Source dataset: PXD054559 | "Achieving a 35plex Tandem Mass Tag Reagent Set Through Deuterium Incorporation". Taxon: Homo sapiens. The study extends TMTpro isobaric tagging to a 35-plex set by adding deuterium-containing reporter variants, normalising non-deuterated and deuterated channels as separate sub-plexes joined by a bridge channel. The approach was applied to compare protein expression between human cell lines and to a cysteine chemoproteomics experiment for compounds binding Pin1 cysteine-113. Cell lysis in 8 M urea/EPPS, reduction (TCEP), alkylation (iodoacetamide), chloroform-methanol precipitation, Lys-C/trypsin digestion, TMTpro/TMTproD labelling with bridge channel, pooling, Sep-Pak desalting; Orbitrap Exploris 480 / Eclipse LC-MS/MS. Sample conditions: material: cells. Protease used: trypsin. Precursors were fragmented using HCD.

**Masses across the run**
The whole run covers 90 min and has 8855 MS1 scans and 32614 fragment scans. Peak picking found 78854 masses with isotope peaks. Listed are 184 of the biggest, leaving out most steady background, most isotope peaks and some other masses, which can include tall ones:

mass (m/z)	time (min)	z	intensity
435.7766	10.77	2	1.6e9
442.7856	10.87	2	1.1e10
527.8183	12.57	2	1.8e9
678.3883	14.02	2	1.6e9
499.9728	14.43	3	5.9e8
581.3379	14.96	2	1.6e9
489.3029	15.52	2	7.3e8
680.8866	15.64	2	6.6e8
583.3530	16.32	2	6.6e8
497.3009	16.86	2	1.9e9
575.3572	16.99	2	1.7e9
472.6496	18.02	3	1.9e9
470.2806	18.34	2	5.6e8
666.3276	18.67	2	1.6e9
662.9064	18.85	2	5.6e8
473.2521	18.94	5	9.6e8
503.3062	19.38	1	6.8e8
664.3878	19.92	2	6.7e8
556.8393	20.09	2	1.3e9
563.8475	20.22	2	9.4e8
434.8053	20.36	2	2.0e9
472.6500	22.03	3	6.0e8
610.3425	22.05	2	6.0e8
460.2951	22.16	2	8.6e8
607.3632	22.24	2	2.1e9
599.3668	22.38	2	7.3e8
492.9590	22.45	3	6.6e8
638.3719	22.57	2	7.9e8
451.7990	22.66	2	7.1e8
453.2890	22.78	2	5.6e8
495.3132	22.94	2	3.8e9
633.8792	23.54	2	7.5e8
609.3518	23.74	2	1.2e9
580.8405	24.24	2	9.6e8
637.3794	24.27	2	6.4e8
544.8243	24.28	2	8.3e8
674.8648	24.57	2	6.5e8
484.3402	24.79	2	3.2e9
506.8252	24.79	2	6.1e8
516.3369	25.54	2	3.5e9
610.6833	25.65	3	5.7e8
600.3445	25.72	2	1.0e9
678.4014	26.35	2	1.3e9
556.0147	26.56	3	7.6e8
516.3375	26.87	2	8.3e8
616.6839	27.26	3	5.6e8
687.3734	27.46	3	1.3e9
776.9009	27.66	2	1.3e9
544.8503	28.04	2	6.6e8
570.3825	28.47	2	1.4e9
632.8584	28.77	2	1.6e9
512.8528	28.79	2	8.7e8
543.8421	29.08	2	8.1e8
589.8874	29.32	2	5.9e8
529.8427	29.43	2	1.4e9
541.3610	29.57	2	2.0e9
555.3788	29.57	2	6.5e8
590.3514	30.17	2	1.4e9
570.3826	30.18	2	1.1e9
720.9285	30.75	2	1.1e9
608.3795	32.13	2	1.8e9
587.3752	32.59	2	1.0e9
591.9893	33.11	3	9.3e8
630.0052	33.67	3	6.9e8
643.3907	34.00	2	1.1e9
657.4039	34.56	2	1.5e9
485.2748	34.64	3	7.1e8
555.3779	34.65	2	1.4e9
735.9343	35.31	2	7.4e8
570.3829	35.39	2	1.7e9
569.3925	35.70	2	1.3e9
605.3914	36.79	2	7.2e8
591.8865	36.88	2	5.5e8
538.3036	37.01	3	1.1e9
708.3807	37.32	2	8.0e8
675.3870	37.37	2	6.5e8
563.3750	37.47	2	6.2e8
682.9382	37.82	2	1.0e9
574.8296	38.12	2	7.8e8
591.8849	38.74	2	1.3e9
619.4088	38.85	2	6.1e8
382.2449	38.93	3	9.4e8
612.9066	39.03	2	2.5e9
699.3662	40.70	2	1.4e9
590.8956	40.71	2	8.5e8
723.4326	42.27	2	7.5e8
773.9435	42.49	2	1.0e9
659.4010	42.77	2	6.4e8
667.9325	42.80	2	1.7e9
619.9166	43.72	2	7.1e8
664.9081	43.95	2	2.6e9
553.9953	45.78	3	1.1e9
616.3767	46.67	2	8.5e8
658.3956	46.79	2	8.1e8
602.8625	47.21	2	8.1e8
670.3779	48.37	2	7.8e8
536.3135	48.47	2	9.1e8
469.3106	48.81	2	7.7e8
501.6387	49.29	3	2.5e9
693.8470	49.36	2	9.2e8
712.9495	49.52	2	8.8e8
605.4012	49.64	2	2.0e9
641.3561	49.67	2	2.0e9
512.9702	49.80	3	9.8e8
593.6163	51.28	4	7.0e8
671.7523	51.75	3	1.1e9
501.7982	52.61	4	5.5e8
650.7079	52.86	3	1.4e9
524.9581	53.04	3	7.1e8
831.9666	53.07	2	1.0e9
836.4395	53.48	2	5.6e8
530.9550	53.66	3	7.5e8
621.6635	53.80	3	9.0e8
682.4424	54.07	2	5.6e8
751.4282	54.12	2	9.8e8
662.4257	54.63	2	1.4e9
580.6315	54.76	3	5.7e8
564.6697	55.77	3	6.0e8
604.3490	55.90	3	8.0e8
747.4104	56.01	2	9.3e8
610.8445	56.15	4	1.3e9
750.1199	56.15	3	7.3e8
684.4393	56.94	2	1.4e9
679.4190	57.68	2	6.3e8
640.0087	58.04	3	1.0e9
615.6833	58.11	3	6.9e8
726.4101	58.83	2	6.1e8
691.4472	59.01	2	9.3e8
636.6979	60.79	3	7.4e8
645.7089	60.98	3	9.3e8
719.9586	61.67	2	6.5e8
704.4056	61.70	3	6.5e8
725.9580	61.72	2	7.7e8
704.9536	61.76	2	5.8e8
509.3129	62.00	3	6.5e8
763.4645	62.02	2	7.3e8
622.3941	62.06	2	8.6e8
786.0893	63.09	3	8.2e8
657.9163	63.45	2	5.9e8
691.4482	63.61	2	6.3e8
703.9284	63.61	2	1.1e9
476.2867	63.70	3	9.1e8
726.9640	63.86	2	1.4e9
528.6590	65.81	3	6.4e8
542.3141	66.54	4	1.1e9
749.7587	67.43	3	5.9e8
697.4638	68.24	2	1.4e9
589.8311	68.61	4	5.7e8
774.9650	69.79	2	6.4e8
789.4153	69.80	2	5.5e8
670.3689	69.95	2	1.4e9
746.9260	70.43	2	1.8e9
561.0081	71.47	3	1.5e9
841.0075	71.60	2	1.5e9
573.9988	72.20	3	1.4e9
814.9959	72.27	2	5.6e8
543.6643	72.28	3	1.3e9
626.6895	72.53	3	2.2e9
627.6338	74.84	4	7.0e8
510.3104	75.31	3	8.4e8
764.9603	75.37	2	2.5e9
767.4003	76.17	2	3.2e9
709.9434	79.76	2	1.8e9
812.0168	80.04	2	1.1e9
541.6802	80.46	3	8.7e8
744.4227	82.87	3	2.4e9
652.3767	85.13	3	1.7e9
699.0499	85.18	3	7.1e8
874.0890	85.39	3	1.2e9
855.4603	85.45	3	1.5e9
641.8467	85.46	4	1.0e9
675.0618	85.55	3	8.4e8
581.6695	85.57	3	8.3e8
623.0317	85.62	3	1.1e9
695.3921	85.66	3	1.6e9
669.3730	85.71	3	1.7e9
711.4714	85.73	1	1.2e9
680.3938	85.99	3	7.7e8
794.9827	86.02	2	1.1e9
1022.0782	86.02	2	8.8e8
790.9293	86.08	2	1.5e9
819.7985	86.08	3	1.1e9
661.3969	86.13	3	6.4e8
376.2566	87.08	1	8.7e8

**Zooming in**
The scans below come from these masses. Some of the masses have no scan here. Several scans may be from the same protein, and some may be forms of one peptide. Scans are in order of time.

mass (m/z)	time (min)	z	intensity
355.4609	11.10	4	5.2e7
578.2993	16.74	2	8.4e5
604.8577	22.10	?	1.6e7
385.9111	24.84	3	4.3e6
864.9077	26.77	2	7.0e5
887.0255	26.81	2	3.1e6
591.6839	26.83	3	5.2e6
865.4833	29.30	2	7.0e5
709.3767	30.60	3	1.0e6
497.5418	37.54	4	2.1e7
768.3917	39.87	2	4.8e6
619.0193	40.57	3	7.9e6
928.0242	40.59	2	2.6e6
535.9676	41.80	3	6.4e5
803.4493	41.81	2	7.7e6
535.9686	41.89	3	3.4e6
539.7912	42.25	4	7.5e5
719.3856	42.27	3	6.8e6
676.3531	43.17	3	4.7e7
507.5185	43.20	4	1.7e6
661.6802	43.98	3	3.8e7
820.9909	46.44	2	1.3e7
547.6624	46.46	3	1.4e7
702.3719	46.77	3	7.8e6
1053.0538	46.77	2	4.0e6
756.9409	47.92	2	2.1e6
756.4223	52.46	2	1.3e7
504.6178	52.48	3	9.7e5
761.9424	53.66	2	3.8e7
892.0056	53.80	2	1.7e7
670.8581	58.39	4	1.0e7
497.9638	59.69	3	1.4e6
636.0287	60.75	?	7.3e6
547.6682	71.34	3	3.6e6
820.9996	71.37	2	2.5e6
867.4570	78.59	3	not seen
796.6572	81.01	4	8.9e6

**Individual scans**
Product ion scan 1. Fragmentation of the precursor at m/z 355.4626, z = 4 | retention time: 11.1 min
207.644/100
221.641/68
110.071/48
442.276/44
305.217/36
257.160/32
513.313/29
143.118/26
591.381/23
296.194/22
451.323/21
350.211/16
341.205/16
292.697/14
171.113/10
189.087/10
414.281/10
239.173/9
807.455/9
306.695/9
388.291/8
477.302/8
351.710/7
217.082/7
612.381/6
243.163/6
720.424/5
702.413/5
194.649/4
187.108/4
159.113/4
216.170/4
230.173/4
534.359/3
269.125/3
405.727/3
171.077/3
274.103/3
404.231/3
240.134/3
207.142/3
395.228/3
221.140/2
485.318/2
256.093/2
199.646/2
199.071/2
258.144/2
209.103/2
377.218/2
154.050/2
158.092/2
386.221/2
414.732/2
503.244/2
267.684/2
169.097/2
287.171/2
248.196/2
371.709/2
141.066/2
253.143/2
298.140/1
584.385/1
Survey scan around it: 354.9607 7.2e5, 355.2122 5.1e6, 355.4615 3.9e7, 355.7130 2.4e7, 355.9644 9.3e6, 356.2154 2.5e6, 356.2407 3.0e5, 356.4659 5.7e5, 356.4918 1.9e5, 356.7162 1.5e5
Annotated peaks: imm(H) 110.071, internal-GT(-h2o) 141.066, internal-AV-28 143.118, internal-VS-28 159.113, internal-VS-18 169.097, internal-AV 171.113, internal-VS 187.108, internal-SE-28 189.087, internal-SE-18 199.071, internal-SE 217.082, b1^2 221.641, internal-AVS-18 240.134, internal-SEG-18 256.093, b2^2 257.160, internal-AVS 258.144, y2^2 267.684, internal-SEG 274.103, y3^2 296.194, cleaved tag 305.217, b3^2 306.695, b4-18^2 341.205, b4^2 350.211, y4-18^2 351.710, y5-18^2 395.228, y5^2 404.231, b5-18^2 405.727, a1 414.281, b5^2 414.732, b1 442.276, y1 451.323, a2 485.318, b2 513.313, y2 534.359, a3 584.385, y3 591.381, b3 612.381, y4-18 702.413, y4 720.424, y5 807.455
Rank 1: (tmtpro)-HAVSEGT(-h2o)K(tmtpro) (strong, 90%)
Source protein: Histone H2B type 1-D (H2BC5, P58876) (or a close relative)

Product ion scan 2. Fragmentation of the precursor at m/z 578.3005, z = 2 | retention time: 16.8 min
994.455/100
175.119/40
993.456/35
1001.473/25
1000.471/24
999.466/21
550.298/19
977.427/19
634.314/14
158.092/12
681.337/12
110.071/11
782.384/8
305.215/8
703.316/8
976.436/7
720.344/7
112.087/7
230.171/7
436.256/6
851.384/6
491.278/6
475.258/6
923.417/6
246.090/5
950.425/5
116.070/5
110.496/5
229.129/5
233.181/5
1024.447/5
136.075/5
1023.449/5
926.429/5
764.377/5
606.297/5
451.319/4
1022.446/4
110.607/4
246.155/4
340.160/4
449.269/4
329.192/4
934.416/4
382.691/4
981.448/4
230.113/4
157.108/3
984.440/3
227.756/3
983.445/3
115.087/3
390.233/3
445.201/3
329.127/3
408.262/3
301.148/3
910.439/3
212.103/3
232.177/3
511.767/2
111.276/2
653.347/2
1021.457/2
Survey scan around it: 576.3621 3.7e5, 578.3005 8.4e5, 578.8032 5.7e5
Annotated peaks: imm(R-17) 112.087, y1-18 157.108, y1-17 158.092, y1 175.119, y2-17 229.129, y2 246.155, internal-TQA 301.148, cleaved tag 305.215, a1 408.262, b1 436.256, y4 475.258, b2 550.298, y5 606.297, a3 653.347, b3 681.337, y6-17 703.316, y6 720.344, b4-18 764.377, b4 782.384, b5 910.439
Rank 1: (tmtpro)-MNMTQAR (very strong, 99%)
Source protein: Erlin-1 (ERLIN1, O75477)

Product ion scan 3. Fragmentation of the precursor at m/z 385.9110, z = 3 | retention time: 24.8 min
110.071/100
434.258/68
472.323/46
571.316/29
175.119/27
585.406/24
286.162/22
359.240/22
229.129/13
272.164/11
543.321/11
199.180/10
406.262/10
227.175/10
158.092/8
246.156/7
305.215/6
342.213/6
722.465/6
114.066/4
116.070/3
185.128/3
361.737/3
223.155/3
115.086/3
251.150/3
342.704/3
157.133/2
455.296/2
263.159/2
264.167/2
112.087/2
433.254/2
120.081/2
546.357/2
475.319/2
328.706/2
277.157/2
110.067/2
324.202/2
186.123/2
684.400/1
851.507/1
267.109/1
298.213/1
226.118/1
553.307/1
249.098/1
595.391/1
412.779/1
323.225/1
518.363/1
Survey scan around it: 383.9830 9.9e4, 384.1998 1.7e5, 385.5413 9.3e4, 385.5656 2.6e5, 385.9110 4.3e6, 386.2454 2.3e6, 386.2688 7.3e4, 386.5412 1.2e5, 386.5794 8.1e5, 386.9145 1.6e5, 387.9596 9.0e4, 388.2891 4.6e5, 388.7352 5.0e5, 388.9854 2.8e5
Annotated peaks: imm(H) 110.071, imm(R-17) 112.087, internal-LA-28 157.133, y1-17 158.092, y1 175.119, internal-LA 185.128, internal-LL-28 199.180, internal-HL-28 223.155, internal-LL 227.175, y2-17 229.129, y2 246.156, internal-HL 251.150, b2-18^2 277.157, b2^2 286.162, internal-LLA 298.213, cleaved tag 305.215, y3-17 342.213, b3^2 342.704, y3 359.240, y6^2 361.737, a1 406.262, b1 434.258, y4-17 455.296, y4 472.323, a2 543.321, b2-18 553.307, b2 571.316, y5 585.406, b3 684.400, y6 722.465
Rank 1: (tmtpro)-EHLLLAR (very strong, 99%)
Source protein: Elongation factor Tu, mitochondrial (TUFM, P49411)

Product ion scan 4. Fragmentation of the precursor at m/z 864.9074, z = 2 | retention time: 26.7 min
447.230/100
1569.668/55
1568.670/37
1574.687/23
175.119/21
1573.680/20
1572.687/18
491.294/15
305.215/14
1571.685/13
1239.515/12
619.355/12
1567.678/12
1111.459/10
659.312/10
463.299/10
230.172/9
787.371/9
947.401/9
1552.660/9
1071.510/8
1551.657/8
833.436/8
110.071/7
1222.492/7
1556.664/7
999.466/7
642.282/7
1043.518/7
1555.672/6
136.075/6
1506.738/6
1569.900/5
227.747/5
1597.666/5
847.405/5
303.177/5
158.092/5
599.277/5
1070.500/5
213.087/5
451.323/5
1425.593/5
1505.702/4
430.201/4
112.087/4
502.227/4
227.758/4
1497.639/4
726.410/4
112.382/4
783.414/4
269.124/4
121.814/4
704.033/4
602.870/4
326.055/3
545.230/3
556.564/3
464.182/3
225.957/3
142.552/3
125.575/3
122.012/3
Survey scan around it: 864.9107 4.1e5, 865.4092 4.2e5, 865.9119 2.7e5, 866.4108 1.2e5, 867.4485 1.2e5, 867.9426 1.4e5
Annotated peaks: imm(R-17) 112.087, imm(Y) 136.075, y1-17 158.092, y1 175.119, y2 303.177, cleaved tag 305.215, y4-17 430.201, y4 447.230, a1 463.299, b1 491.294, y5-17 545.230, b2 619.355, y6-17 642.282, y6 659.312, y8 787.371, y9 947.401, b5 999.466, b6 1070.500
Rank 1: (tmtpro)-WQYC(cam)GAPDGSQR (very strong, 99%)
Source protein: DNA-directed RNA polymerase I subunit RPA49 (POLR1E, Q9GZS1)

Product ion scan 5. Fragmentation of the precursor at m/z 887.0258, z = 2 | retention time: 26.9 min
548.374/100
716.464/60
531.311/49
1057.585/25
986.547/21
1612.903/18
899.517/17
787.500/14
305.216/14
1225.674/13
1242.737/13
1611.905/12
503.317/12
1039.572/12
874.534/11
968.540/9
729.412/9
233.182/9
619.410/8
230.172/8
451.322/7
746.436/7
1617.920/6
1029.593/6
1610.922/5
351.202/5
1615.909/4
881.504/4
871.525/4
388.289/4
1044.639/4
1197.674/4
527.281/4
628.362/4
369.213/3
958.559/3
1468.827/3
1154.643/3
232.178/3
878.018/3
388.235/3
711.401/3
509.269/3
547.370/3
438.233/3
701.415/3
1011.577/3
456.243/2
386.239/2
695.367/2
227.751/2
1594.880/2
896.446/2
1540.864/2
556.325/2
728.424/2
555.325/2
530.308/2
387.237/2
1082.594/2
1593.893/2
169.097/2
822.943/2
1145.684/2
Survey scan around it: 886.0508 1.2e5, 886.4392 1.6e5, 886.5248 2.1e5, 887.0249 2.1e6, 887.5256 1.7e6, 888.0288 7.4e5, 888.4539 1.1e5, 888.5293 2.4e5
Annotated peaks: internal-AP 169.097, cleaved tag 305.216, y1 451.322, y2 548.374, y3 619.410, y4 716.464, y5 787.500, a5 871.525, y6 874.534, p-18^2 878.018, b5-18 881.504, b5 899.517, a6 958.559, b6-18 968.540, b6 986.547, a7 1029.593, b7-18 1039.572, b7 1057.585, b8 1154.643, a9 1197.674, b9 1225.674
Rank 1: (ac)-PEPTK(tmtpro)SAPAPK(tmtpro) (very strong, 99%)
Source protein: Histone H2B type 1-D (H2BC5, P58876)

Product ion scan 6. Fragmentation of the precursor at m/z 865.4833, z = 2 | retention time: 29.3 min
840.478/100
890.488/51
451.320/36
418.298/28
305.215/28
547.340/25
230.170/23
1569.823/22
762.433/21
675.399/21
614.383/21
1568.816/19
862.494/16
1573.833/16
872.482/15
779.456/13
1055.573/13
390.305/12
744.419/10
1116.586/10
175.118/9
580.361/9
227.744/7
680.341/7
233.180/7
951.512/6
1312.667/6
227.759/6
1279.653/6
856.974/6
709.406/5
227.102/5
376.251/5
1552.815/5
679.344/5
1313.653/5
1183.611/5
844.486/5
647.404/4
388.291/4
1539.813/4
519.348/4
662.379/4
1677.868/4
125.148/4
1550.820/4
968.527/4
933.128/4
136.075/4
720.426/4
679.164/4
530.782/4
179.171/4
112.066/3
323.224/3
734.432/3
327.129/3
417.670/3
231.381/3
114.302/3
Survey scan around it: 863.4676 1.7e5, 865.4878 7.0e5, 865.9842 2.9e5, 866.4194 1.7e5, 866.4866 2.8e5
Annotated peaks: imm(Y) 136.075, internal-PE 227.102, cleaved tag 305.215, a1 390.305, b1 418.298, y1 451.320, a2 519.348, b2 547.340, y2 614.383, a3 647.404, b3 675.399, a4 734.432, b4-18 744.419, b4 762.433, y4 840.478, p-17^2 856.974, a5 862.494, b5-18 872.482, b5 890.488, y5-17 951.512, y5 968.527, y6 1055.573, b7 1116.586, b8 1279.653, y8 1312.667
Rank 1: (tmtpro)-LEQSQPEYK(tmtpro) (very strong, 99%)
Source protein: Cerebellar degeneration-related protein 2-like (CDR2L, Q86X02)

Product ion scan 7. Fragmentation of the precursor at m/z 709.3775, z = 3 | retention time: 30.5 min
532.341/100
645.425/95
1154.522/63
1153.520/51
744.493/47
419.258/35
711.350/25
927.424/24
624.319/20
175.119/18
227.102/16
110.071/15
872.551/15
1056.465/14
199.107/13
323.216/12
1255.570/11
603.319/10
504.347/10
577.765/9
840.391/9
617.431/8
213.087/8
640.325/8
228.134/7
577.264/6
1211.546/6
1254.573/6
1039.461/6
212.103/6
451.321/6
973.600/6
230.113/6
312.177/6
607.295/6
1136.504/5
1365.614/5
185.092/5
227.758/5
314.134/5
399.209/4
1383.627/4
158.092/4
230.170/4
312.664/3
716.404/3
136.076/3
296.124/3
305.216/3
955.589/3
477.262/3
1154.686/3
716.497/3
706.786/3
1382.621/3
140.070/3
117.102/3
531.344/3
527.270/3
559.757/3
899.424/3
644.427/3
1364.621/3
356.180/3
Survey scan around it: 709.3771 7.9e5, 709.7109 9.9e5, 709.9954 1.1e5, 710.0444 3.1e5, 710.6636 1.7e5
Annotated peaks: imm(H) 110.071, y1-17 158.092, y1 175.119, internal-SP 185.092, internal-TP 199.107, internal-QT-18 212.103, internal-PE 227.102, internal-VQ 228.134, internal-QT 230.113, internal-PES-18 296.124, cleaved tag 305.216, y2 312.177, y5^2 312.664, internal-PES 314.134, y6^2 356.180, y3 399.209, b1 419.258, a2 504.347, y4 527.270, b2 532.341, y10^2 577.264, y5-17 607.295, a3 617.431, y5 624.319, b3 645.425, y6 711.350, a4 716.497, b4 744.493, y7 840.391, b5 872.551, y8 927.424, b6-18 955.589, b6 973.600, y9 1056.465, y10-17 1136.504, y10 1153.520, y10 isotope 1154.522, y11 1254.573, y12-18 1364.621, y12-17 1365.614, y12 1382.621, y12 isotope 1383.627
Rank 1: (tmtpro)-NILVQTPESESPQSHR (very strong, 99%)
Source protein: E3 ubiquitin-protein ligase TRIM9 (TRIM9, Q9C026)

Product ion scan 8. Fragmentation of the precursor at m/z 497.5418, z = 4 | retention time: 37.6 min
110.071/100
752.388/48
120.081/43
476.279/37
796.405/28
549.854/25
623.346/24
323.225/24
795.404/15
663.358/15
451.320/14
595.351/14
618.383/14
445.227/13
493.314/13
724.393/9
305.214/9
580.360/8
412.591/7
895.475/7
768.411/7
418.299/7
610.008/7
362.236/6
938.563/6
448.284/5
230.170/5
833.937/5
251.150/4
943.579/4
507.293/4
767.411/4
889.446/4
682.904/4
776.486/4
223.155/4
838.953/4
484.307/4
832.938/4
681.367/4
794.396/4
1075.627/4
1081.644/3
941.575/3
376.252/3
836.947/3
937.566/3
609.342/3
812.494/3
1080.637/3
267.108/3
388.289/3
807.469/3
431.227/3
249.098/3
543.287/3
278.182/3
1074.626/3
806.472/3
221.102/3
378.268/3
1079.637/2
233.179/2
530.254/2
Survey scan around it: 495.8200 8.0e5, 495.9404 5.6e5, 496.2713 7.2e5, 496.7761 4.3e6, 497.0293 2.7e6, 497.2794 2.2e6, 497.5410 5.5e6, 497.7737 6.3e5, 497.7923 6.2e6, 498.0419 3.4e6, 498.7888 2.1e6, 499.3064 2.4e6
Annotated peaks: no assignments
Rank 1: not identified

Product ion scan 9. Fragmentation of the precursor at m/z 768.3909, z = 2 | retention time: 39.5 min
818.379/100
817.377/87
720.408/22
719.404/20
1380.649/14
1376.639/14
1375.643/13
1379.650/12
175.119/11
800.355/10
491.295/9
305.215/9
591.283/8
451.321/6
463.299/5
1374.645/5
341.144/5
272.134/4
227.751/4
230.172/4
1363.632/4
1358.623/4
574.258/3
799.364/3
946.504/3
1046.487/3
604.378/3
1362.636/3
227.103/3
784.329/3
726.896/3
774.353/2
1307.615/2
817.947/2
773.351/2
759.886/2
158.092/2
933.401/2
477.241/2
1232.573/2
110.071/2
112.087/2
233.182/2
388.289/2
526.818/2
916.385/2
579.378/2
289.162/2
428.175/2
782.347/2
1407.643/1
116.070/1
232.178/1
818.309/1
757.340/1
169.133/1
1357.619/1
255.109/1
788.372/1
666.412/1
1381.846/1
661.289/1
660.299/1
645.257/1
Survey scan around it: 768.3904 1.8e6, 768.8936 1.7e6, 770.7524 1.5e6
Annotated peaks: imm(R-17) 112.087, y1-17 158.092, y1 175.119, y2-17 272.134, y2 289.162, cleaved tag 305.215, internal-PEN 341.144, internal-PENS 428.175, a1 463.299, y4 477.241, b1 491.295, y5-17 574.258, y5 591.283, b2 604.378, b3 719.404, p-17^2 759.886, y7-18 799.364, y7-17 800.355, y7 817.377
Rank 1: (tmtpro)-WLDPENSTNR (very strong, 99%)
Source protein: Protein ecdysoneless homolog (ECD, O95905)

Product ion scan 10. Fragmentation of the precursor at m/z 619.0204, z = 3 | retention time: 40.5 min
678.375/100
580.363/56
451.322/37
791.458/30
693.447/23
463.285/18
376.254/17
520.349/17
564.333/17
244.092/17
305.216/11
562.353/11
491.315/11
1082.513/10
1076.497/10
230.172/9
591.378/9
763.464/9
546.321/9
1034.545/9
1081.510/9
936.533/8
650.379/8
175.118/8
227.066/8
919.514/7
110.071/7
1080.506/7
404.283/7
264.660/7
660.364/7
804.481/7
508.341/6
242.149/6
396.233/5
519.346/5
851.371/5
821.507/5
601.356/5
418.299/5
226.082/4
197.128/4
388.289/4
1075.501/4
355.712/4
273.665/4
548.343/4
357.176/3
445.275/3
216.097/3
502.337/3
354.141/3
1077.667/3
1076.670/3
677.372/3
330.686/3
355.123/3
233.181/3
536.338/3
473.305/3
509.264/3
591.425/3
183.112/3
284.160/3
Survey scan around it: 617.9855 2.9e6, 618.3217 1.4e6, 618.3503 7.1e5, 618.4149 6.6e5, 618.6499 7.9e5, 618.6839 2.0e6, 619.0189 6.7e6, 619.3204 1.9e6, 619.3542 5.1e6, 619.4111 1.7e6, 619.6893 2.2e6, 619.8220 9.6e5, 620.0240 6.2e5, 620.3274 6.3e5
Annotated peaks: internal-TN 216.097, internal-LQ 242.149, internal-QD 244.092, cleaved tag 305.216, internal-LQD 357.176, b1 376.254, b2-18 445.275, y1 451.322, b2 463.285, a3 536.338, b3-18 546.321, y2-18 562.353, b3 564.333, y2 580.363, a4 650.379, b4-18 660.364, b4 678.375, y3 693.447, a5 763.464, b5 791.458, y4-17 804.481, y4 821.507, b6 919.514, y5 936.533, b7 1034.545
Rank 1: (tmtpro)-ASTNLQDQLEK(tmtpro) (very strong, 99%)
Source protein: Double-stranded RNA-binding protein Staufen homolog 2 (STAU2, Q9NUL3)

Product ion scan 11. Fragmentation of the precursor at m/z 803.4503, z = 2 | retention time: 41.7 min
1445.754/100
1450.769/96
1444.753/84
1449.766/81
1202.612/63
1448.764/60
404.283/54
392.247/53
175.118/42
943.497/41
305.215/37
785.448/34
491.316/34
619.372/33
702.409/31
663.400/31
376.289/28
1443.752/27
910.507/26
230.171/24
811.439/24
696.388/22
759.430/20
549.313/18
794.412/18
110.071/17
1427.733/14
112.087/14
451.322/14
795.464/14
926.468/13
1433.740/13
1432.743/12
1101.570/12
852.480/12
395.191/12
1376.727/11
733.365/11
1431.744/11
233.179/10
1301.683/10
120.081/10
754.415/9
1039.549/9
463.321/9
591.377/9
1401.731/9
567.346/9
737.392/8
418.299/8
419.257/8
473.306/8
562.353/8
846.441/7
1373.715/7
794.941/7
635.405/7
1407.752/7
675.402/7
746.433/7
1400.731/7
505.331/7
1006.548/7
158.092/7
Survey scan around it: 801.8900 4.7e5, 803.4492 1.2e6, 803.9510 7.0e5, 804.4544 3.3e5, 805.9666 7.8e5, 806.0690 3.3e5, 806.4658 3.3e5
Annotated peaks: imm(R-17) 112.087, imm(F) 120.081, y1-17 158.092, y1 175.118, cleaved tag 305.215, a1 376.289, internal-PPAE 395.191, b1 404.283, b2 505.331, y4 549.313, b3 562.353, a4 635.405, b4 663.400, p-17^2 794.941, y7 846.441, y8-17 926.468, y8 943.497, y10 1101.570, y11 1202.612
Rank 1: (tmtpro)-VTGTPPAEFVQR (very strong, 99%)
Source protein: Mitogen-activated protein kinase 12 (MAPK12, P53778)

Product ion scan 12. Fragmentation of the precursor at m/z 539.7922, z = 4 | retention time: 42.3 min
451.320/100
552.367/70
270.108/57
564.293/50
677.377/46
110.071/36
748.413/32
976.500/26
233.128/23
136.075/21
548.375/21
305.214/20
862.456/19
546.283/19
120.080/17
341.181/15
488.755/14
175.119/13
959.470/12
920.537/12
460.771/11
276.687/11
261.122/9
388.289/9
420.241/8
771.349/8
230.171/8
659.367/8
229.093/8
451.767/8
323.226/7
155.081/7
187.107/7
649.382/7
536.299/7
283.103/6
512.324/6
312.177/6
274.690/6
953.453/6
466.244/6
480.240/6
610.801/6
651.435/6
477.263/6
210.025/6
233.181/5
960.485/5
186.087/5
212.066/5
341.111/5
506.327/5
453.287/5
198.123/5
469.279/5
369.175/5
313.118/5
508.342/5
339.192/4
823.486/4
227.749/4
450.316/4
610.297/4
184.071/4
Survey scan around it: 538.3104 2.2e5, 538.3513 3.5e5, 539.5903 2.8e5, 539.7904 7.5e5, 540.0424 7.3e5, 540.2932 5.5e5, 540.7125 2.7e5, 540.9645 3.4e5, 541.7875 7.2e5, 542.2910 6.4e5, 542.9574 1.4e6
Annotated peaks: imm(Y) 136.075, internal-PG 155.081, internal-AN 186.087, internal-NN 229.093, internal-PY-28 233.128, internal-PY 261.122, internal-PGD 270.108, y2^2 276.687, cleaved tag 305.214, internal-PGDV 369.175, b1 420.241, y1 451.320, y6-18^2 451.767, y6^2 460.771, b2 477.263, a3 536.299, b3-18 546.283, y2 552.367, b3 564.293, a4 649.382, y3 651.435, b4-18 659.367, b4 677.377, b5 748.413, y5 823.486, b6 862.456, y6 920.537, b7-17 959.470, b7 976.500
Rank 1: (tmtpro)-DGSLANNPYPGDVTK(tmtpro) (very strong, 99%)
Source protein: Ubiquitin-associated protein 2 (UBAP2, Q5T6F2)

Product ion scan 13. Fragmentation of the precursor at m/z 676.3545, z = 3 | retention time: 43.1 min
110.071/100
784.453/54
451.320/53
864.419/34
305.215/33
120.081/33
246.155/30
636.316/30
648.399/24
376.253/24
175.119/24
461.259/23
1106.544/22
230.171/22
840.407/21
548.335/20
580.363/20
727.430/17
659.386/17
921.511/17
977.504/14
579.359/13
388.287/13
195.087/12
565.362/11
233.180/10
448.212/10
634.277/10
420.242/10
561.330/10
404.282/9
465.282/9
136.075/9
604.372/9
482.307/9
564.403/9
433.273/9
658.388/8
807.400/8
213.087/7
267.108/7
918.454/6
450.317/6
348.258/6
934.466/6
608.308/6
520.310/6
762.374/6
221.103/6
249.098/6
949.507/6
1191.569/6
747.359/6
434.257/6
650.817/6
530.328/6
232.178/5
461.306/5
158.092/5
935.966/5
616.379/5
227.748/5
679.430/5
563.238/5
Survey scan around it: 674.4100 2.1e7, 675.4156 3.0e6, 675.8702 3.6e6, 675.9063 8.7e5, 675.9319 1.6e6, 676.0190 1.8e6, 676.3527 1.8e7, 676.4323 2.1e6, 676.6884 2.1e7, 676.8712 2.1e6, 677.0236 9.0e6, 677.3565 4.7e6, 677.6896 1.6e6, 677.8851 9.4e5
Annotated peaks: imm(H) 110.071, imm(F) 120.081, internal-HG 195.087, internal-EH-18 249.098, internal-EH 267.108, cleaved tag 305.215, a1 348.258, b1 376.253, b2 433.273, y1 451.320, y5^2 461.259, b3 561.330, y2 580.363, b10^2 650.817, y3 727.430, y4 784.453, b5 807.400, b6 864.419, y5 921.511, a7 949.507, b7 977.504, b8 1106.544
Rank 1: (tmtpro)-AGQDMGLEHGFEK(tmtpro) (very strong, 99%)
Source protein: M-phase phosphoprotein 8 (MPHOSPH8, Q99549)

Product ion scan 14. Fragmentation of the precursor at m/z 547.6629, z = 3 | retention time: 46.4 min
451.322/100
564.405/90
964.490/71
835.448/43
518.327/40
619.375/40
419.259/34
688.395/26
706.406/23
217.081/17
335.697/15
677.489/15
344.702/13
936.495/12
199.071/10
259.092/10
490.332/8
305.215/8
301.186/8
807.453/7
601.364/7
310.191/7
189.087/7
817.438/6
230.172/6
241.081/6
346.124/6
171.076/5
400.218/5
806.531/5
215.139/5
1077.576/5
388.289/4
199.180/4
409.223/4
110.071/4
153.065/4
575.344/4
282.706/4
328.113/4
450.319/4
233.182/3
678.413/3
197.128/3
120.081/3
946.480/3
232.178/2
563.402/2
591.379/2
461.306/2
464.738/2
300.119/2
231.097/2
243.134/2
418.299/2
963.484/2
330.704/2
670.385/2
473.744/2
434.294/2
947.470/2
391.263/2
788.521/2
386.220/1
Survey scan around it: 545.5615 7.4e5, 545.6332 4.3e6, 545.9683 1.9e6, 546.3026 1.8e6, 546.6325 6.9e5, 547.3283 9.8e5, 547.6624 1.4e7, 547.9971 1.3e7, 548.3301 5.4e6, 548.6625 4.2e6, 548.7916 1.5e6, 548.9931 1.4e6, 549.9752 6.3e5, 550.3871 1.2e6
Annotated peaks: internal-TS-18 171.076, internal-TS 189.087, internal-SE-18 199.071, internal-EI-28 215.139, internal-SE 217.081, internal-EE-28 231.097, internal-EE-18 241.081, internal-EI 243.134, internal-EE 259.092, y2^2 282.706, cleaved tag 305.215, internal-SEE-18 328.113, internal-SEE 346.124, a1 391.263, b1 419.259, y1-17 434.294, y1 451.322, a2 490.332, b2 518.327, y2 564.405, a3 591.379, b3-18 601.364, b3 619.375, y3 677.489, a4 678.413, b4-18 688.395, b4 706.406, y4-18 788.521, y4 806.531, a5 807.453, b5-18 817.438, b5 835.448, a6 936.495, b6-18 946.480, b6-17 947.470, b6 964.490, b7 1077.576
Rank 1: (tmtpro)-NVTSEEILK(tmtpro) (very strong, 99%)
Source protein: DNA-directed RNA polymerase I subunit RPA49 (POLR1E, Q9GZS1)

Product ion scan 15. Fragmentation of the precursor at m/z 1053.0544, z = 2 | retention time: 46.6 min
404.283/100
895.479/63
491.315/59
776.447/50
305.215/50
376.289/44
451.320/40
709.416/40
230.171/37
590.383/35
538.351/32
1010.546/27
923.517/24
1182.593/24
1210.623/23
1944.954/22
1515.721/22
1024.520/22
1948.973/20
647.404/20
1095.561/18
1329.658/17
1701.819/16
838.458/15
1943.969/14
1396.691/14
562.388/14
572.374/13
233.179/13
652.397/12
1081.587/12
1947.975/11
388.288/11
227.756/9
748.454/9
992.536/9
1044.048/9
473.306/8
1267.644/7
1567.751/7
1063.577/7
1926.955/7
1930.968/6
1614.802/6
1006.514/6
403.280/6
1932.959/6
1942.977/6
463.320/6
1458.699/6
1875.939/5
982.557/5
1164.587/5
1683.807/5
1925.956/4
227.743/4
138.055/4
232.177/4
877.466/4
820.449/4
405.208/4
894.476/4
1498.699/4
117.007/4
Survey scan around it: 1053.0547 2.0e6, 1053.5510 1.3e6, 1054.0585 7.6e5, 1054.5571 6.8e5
Annotated peaks: cleaved tag 305.215, a1 376.289, b1 404.283, y1 451.320, a2 463.320, b2-18 473.306, b2 491.315, y2 538.351, a3 562.388, b3-18 572.374, b3 590.383, b4 647.404, y3 652.397, y4 709.416, a5 748.454, b5 776.447, y5-18 820.449, y5 838.458, y6-18 877.466, y6 895.479, b6 923.517, a7 982.557, b7-18 992.536, y7-18 1006.514, b7 1010.546, y7 1024.520, p-18^2 1044.048, b8-18 1063.577, b8 1081.587, y8 1095.561, y9-18 1164.587, y9 1182.593, b9 1210.623, b10 1267.644, y10 1329.658, b11 1396.691, y11 1458.699, y12-17 1498.699, y12 1515.721, b13 1567.751, y13 1614.802, y14-18 1683.807, y14 1701.819
Rank 1: (tmtpro)-VSVGEFSAEGEGNSK(tmtpro) (very strong, 99%)
Source protein: Double-stranded RNA-binding protein Staufen homolog 2 (STAU2, Q9NUL3)

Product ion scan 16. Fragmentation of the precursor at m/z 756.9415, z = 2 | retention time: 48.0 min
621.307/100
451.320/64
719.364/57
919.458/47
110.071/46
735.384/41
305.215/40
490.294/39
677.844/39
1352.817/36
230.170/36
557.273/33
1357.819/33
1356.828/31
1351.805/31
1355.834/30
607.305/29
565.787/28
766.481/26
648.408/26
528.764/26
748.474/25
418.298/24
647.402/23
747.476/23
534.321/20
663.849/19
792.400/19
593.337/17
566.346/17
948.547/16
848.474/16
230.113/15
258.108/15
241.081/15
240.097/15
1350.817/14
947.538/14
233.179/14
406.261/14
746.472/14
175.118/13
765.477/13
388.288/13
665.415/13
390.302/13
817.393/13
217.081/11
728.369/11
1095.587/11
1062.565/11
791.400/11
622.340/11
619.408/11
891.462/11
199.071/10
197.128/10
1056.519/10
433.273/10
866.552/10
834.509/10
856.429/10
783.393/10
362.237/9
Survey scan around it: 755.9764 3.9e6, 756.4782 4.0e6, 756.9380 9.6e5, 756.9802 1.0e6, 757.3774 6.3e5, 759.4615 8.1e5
Annotated peaks: cleaved tag 305.215, a1 390.302, b1 418.298, y1 451.320, y2 566.346, y3-18 647.402, y3 665.415, b4 735.384, b5 848.474, b6 947.538, b6 isotope 948.547, b7 1062.565, y7 1095.587
Rank 1: (tmtpro)-ISDDIVDK(tmtpro) (very strong, 98%)
Source protein: DNA-directed RNA polymerase II subunit RPB3 (POLR2C, P19387)

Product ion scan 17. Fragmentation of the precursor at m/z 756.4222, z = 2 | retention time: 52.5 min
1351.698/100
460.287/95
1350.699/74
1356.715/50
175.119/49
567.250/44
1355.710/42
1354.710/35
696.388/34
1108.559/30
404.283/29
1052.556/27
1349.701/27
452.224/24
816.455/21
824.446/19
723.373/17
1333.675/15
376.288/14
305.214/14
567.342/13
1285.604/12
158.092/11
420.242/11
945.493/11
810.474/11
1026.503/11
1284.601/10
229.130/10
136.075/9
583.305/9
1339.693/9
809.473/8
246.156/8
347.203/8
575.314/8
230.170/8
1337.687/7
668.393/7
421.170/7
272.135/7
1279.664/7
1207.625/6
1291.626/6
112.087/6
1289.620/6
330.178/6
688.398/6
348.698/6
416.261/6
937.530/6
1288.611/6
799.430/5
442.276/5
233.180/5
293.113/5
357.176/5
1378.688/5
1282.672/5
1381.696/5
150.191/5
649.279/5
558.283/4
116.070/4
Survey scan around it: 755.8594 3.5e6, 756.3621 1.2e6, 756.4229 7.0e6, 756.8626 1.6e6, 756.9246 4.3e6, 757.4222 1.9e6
Annotated peaks: imm(R-17) 112.087, imm(Y) 136.075, y1-17 158.092, y1 175.119, y2-17 229.130, y2 246.156, internal-YE 293.113, cleaved tag 305.214, y3-17 330.178, y3 347.203, internal-QLD 357.176, a1 376.288, b1 404.283, internal-YEQ 421.170, y4-18 442.276, y4 460.287, y5-17 558.283, b2 567.342, y5 575.314, a3 668.393, y6 688.398, b3 696.388, y7-17 799.430, y7 816.455, b4 824.446, b5 937.530, y8 945.493, b6 1052.556, y9 1108.559
Rank 1: (tmtpro)-VYEQLDLTAR (very strong, 99%)
Source protein: Cerebellar degeneration-related protein 2-like (CDR2L, Q86X02)

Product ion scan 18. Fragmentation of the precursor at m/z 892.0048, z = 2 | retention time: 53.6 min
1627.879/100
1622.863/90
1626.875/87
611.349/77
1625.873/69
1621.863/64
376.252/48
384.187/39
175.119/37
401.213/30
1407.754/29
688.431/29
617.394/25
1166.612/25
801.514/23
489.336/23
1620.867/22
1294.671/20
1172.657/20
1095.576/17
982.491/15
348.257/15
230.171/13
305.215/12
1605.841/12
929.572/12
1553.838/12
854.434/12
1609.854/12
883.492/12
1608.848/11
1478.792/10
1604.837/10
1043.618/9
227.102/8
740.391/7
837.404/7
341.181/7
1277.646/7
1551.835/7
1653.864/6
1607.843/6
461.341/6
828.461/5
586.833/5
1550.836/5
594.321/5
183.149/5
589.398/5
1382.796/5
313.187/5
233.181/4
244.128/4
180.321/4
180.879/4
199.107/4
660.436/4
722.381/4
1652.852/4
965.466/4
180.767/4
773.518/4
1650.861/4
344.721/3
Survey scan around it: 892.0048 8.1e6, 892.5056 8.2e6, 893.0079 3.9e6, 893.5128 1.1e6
Annotated peaks: y1 175.119, internal-EP-28 199.107, internal-EP 227.102, cleaved tag 305.215, internal-LQA 313.187, a1 348.257, b1 376.252, y3-17 384.187, y3 401.213, a2 461.341, b2 489.336, a3 589.398, y5-17 594.321, y5 611.349, b3 617.394, a4 660.436, b4 688.431, y6-18 722.381, y6 740.391, a5 773.518, b5 801.514, y7-17 837.404, y7 854.434, p-17^2 883.492, b6 929.572, y8-17 965.466, y8 982.491, b7 1043.618, y9 1095.576, y10 1166.612, b8 1172.657, y11-17 1277.646, y11 1294.671, b10 1382.796, y12 1407.754
Rank 1: (tmtpro)-ALQALQNEPIPER (very strong, 99%)
Source protein: Double-stranded RNA-binding protein Staufen homolog 2 (STAU2, Q9NUL3)

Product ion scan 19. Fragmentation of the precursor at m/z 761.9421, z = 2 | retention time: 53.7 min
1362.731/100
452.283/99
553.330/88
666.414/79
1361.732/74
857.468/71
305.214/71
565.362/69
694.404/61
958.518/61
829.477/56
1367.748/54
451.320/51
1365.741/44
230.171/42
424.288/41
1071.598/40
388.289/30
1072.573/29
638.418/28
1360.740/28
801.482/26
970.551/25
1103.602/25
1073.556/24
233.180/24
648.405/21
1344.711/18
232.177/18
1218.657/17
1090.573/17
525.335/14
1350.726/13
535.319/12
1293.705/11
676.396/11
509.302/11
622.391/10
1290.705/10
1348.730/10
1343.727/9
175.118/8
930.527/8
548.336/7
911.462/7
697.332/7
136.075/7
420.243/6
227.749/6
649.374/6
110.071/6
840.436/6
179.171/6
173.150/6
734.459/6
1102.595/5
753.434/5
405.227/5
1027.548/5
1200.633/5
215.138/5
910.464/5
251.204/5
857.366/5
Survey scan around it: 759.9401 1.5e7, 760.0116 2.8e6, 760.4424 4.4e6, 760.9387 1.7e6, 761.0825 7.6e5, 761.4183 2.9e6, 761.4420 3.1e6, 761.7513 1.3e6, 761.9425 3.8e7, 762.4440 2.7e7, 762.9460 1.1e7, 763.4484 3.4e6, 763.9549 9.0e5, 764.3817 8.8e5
Annotated peaks: imm(Y) 136.075, internal-TL 215.138, cleaved tag 305.214, a1 424.288, y1 451.320, b1 452.283, a2 525.335, b2-18 535.319, y2-17 548.336, b2 553.330, y2 565.362, a3 638.418, b3-18 648.405, b3 666.414, y3-18 676.396, y3 694.404, p-17^2 753.434, a4 801.482, b4 829.477, y4-17 840.436, y4 857.468, a5 930.527, b5 958.518, y5 970.551, y6 1071.598
Rank 1: (tmtpro)-FTLYENK(tmtpro) (very strong, 99%)
Source protein: DNA-directed RNA polymerase I subunit RPA49 (POLR1E, Q9GZS1)

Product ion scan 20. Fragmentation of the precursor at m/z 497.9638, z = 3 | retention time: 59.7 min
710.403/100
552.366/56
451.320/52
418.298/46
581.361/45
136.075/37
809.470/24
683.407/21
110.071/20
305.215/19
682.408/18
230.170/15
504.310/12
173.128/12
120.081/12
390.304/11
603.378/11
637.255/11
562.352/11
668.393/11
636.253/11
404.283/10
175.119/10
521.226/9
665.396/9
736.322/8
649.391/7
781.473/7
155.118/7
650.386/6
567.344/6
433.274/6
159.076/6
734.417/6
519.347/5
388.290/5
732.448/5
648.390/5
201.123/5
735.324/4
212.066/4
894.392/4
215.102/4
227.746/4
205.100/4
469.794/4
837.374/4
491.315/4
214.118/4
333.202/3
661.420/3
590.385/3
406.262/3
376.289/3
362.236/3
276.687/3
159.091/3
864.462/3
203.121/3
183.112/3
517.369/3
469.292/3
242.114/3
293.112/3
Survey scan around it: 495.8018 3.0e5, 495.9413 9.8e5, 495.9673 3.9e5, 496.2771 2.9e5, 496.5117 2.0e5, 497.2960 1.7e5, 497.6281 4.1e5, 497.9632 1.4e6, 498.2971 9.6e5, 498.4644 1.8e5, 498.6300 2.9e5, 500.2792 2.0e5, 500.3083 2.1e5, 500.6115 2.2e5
Annotated peaks: imm(Y) 136.075, y2^2 276.687, internal-YE 293.112, cleaved tag 305.215, y3-18^2 333.202, a1 390.304, b1 418.298, y1 451.320, y2 552.366, b2 581.361, y3-18 665.396, a3 682.408, y3 683.407, b3 710.403, a4 781.473, b4 809.470
Rank 1: (tmtpro)-LYEVMTK(tmtpro) (strong, 85%); else something unlisted (very weak, 15%)
Source protein: Amphiphysin (AMPH, P49418)

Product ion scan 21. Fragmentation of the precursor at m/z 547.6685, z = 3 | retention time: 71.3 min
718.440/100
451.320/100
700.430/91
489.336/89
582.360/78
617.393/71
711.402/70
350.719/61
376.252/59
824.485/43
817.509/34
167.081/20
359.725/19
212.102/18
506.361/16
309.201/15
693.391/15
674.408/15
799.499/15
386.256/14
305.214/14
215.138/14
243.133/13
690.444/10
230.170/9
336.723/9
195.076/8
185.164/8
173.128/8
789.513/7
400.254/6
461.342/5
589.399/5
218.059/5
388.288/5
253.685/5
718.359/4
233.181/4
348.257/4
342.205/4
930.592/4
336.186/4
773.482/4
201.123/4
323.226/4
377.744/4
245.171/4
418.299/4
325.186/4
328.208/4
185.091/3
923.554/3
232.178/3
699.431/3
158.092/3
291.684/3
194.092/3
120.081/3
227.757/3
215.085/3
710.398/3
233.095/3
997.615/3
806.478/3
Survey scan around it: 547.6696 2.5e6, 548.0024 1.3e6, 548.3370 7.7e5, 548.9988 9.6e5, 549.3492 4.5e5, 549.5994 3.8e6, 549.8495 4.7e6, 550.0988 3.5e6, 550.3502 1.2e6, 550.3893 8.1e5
Annotated peaks: internal-TV-28 173.128, internal-TV 201.123, internal-IE-28 215.138, internal-IE 243.133, y2^2 291.684, cleaved tag 305.214, y6^3 342.205, a1 348.257, b1 376.252, y1 451.320, a2 461.342, b2 489.336, y2 582.360, a3 589.399, b3 617.393, a4 690.444, y3-18 693.391, b4-18 700.430, y3 711.402, b4 718.440, a5 789.513, b5-18 799.499, y4-18 806.478, b5 817.509, y4 824.485, y5 923.554, b6 930.592
Rank 1: (tmtpro)-ALQTVIEMK(tmtpro) (very strong, 99%)
Source protein: ELKS/Rab6-interacting/CAST family member 1 (ERC1, Q8IUD2) (or a close relative)

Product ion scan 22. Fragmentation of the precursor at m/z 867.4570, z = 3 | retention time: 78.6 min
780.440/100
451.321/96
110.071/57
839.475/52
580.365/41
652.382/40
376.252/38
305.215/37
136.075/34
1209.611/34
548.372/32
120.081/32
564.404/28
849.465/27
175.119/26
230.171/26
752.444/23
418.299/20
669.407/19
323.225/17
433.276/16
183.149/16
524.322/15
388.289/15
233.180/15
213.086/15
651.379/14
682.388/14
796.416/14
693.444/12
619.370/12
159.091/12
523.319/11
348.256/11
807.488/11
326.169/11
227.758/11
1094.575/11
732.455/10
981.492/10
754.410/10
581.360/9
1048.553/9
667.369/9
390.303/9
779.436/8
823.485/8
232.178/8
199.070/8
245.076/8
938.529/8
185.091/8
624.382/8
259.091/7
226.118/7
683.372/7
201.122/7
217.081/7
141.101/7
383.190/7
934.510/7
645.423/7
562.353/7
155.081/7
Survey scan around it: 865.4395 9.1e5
Annotated peaks: imm(F) 120.081, cleaved tag 305.215, internal-LDP 326.169, internal-GLDP 383.190, b1 433.276, y1 451.321, y2-18 562.353, y2 580.365, b3 667.369, y3 693.444, b4 796.416, y4 807.488, y5 938.529, b6 981.492, b7 1094.575, b8 1209.611
Rank 1: (tmtpro)-QFSEQGLDPIDGAMNIEK(tmtpro) (very strong, 99%)
Source protein: Double-stranded RNA-binding protein Staufen homolog 2 (STAU2, Q9NUL3)

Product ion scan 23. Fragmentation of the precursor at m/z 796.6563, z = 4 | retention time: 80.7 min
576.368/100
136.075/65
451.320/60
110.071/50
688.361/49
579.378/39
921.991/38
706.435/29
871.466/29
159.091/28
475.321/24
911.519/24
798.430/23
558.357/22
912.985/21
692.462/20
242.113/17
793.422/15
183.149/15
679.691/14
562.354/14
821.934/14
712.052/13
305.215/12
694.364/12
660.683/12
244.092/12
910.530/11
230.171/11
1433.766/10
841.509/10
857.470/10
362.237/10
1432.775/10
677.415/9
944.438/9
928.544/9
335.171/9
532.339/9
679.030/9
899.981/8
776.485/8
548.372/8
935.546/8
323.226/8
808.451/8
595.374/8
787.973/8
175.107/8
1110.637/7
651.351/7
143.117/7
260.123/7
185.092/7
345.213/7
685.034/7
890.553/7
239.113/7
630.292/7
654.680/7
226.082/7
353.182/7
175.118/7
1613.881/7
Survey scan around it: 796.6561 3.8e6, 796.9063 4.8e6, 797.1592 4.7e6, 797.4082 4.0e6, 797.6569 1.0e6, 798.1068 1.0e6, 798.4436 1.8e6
Annotated peaks: imm(Y) 136.075, imm(W) 159.091, internal-DQ 244.092, cleaved tag 305.215, internal-PPAS 353.182, b1 362.237, y1 451.320, b2 475.321, a3 548.372, b3-18 558.357, y2-17 562.354, b3 576.368, y2 579.378, internal-PPASYN 630.292, y9-17^2 688.361, y3 692.462, b6 841.509, b7-18 910.530, b7 928.544, y5 935.546, b11 1433.766
Rank 1: (tmtpro)-GLTPPASYNLDDDQAAWENELQK(tmtpro) (strong, 90%)
Source protein: ELKS/Rab6-interacting/CAST family member 1 (ERC1, Q8IUD2)

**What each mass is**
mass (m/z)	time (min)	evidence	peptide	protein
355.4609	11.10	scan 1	(tmtpro)-HAVSEGT(-h2o)K(tmtpro)	H2BC5 (or a close relative)
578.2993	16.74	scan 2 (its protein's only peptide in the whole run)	(tmtpro)-MNMTQAR	ERLIN1 (rests on one peptide)
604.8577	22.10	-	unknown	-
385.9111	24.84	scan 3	(tmtpro)-EHLLLAR	TUFM
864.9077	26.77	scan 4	(tmtpro)-WQYC(cam)GAPDGSQR	POLR1E
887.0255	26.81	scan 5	(ac)-PEPTK(tmtpro)SAPAPK(tmtpro)	H2BC5
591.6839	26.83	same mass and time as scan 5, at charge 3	(ac)-PEPTK(tmtpro)SAPAPK(tmtpro)	H2BC5
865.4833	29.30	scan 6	(tmtpro)-LEQSQPEYK(tmtpro)	CDR2L
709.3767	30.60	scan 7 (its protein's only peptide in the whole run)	(tmtpro)-NILVQTPESESPQSHR	TRIM9 (rests on one peptide)
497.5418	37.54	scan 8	unknown	-
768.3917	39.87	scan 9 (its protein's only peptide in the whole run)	(tmtpro)-WLDPENSTNR	ECD (rests on one peptide)
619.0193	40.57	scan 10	(tmtpro)-ASTNLQDQLEK(tmtpro)	STAU2
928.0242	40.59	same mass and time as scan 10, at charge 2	(tmtpro)-ASTNLQDQLEK(tmtpro)	STAU2
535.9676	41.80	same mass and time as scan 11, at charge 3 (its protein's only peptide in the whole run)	(tmtpro)-VTGTPPAEFVQR	MAPK12 (rests on one peptide)
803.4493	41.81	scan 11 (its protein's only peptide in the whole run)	(tmtpro)-VTGTPPAEFVQR	MAPK12 (rests on one peptide)
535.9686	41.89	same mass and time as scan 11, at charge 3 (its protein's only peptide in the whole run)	(tmtpro)-VTGTPPAEFVQR	MAPK12 (rests on one peptide)
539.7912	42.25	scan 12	(tmtpro)-DGSLANNPYPGDVTK(tmtpro)	UBAP2
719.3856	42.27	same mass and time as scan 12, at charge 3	(tmtpro)-DGSLANNPYPGDVTK(tmtpro)	UBAP2
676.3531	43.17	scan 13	(tmtpro)-AGQDMGLEHGFEK(tmtpro)	MPHOSPH8
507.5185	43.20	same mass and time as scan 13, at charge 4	(tmtpro)-AGQDMGLEHGFEK(tmtpro)	MPHOSPH8
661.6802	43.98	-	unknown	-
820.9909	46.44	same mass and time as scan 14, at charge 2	(tmtpro)-NVTSEEILK(tmtpro)	POLR1E
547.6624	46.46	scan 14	(tmtpro)-NVTSEEILK(tmtpro)	POLR1E
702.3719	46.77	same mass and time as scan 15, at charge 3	(tmtpro)-VSVGEFSAEGEGNSK(tmtpro)	STAU2
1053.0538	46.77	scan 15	(tmtpro)-VSVGEFSAEGEGNSK(tmtpro)	STAU2
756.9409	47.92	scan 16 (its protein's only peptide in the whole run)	(tmtpro)-ISDDIVDK(tmtpro)	POLR2C (rests on one peptide)
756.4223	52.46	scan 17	(tmtpro)-VYEQLDLTAR	CDR2L
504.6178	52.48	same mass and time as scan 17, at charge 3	(tmtpro)-VYEQLDLTAR	CDR2L
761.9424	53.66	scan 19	(tmtpro)-FTLYENK(tmtpro)	POLR1E
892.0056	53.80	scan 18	(tmtpro)-ALQALQNEPIPER	STAU2
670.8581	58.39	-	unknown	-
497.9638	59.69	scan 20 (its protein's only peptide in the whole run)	(tmtpro)-LYEVMTK(tmtpro)	AMPH (rests on one peptide)
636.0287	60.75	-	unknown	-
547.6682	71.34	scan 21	(tmtpro)-ALQTVIEMK(tmtpro)	ERC1 (or a close relative)
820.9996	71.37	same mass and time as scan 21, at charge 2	(tmtpro)-ALQTVIEMK(tmtpro)	ERC1 (or a close relative)
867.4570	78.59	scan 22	(tmtpro)-QFSEQGLDPIDGAMNIEK(tmtpro)	STAU2
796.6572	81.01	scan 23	(tmtpro)-GLTPPASYNLDDDQAAWENELQK(tmtpro)	ERC1

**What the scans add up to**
- Scans 1 and 5: 2 peptides of Histone H2B type 1-D (H2BC5, P58876). These scans cover residues 2-12 and 110-117 of its 126 residues. 1 of the peptides could also come from a close relative.
- Scans 4, 14 and 19: 3 peptides of DNA-directed RNA polymerase I subunit RPA49 (POLR1E, Q9GZS1). These scans cover residues 11-22, 41-47 and 237-245 of its 419 residues.
- Scans 6 and 17: 2 peptides of Cerebellar degeneration-related protein 2-like (CDR2L, Q86X02). These scans cover residues 83-92 and 429-437 of its 465 residues.
- Scans 10, 15, 18 and 22: 4 peptides of Double-stranded RNA-binding protein Staufen homolog 2 (STAU2, Q9NUL3). These scans cover residues 175-187, 243-257, 377-387 and 518-535 of its 570 residues.
- Scans 21 and 23: 2 peptides of ELKS/Rab6-interacting/CAST family member 1 (ERC1, Q8IUD2). These scans cover residues 379-387 and 1044-1066 of its 1116 residues. 1 of the peptides could also come from a close relative.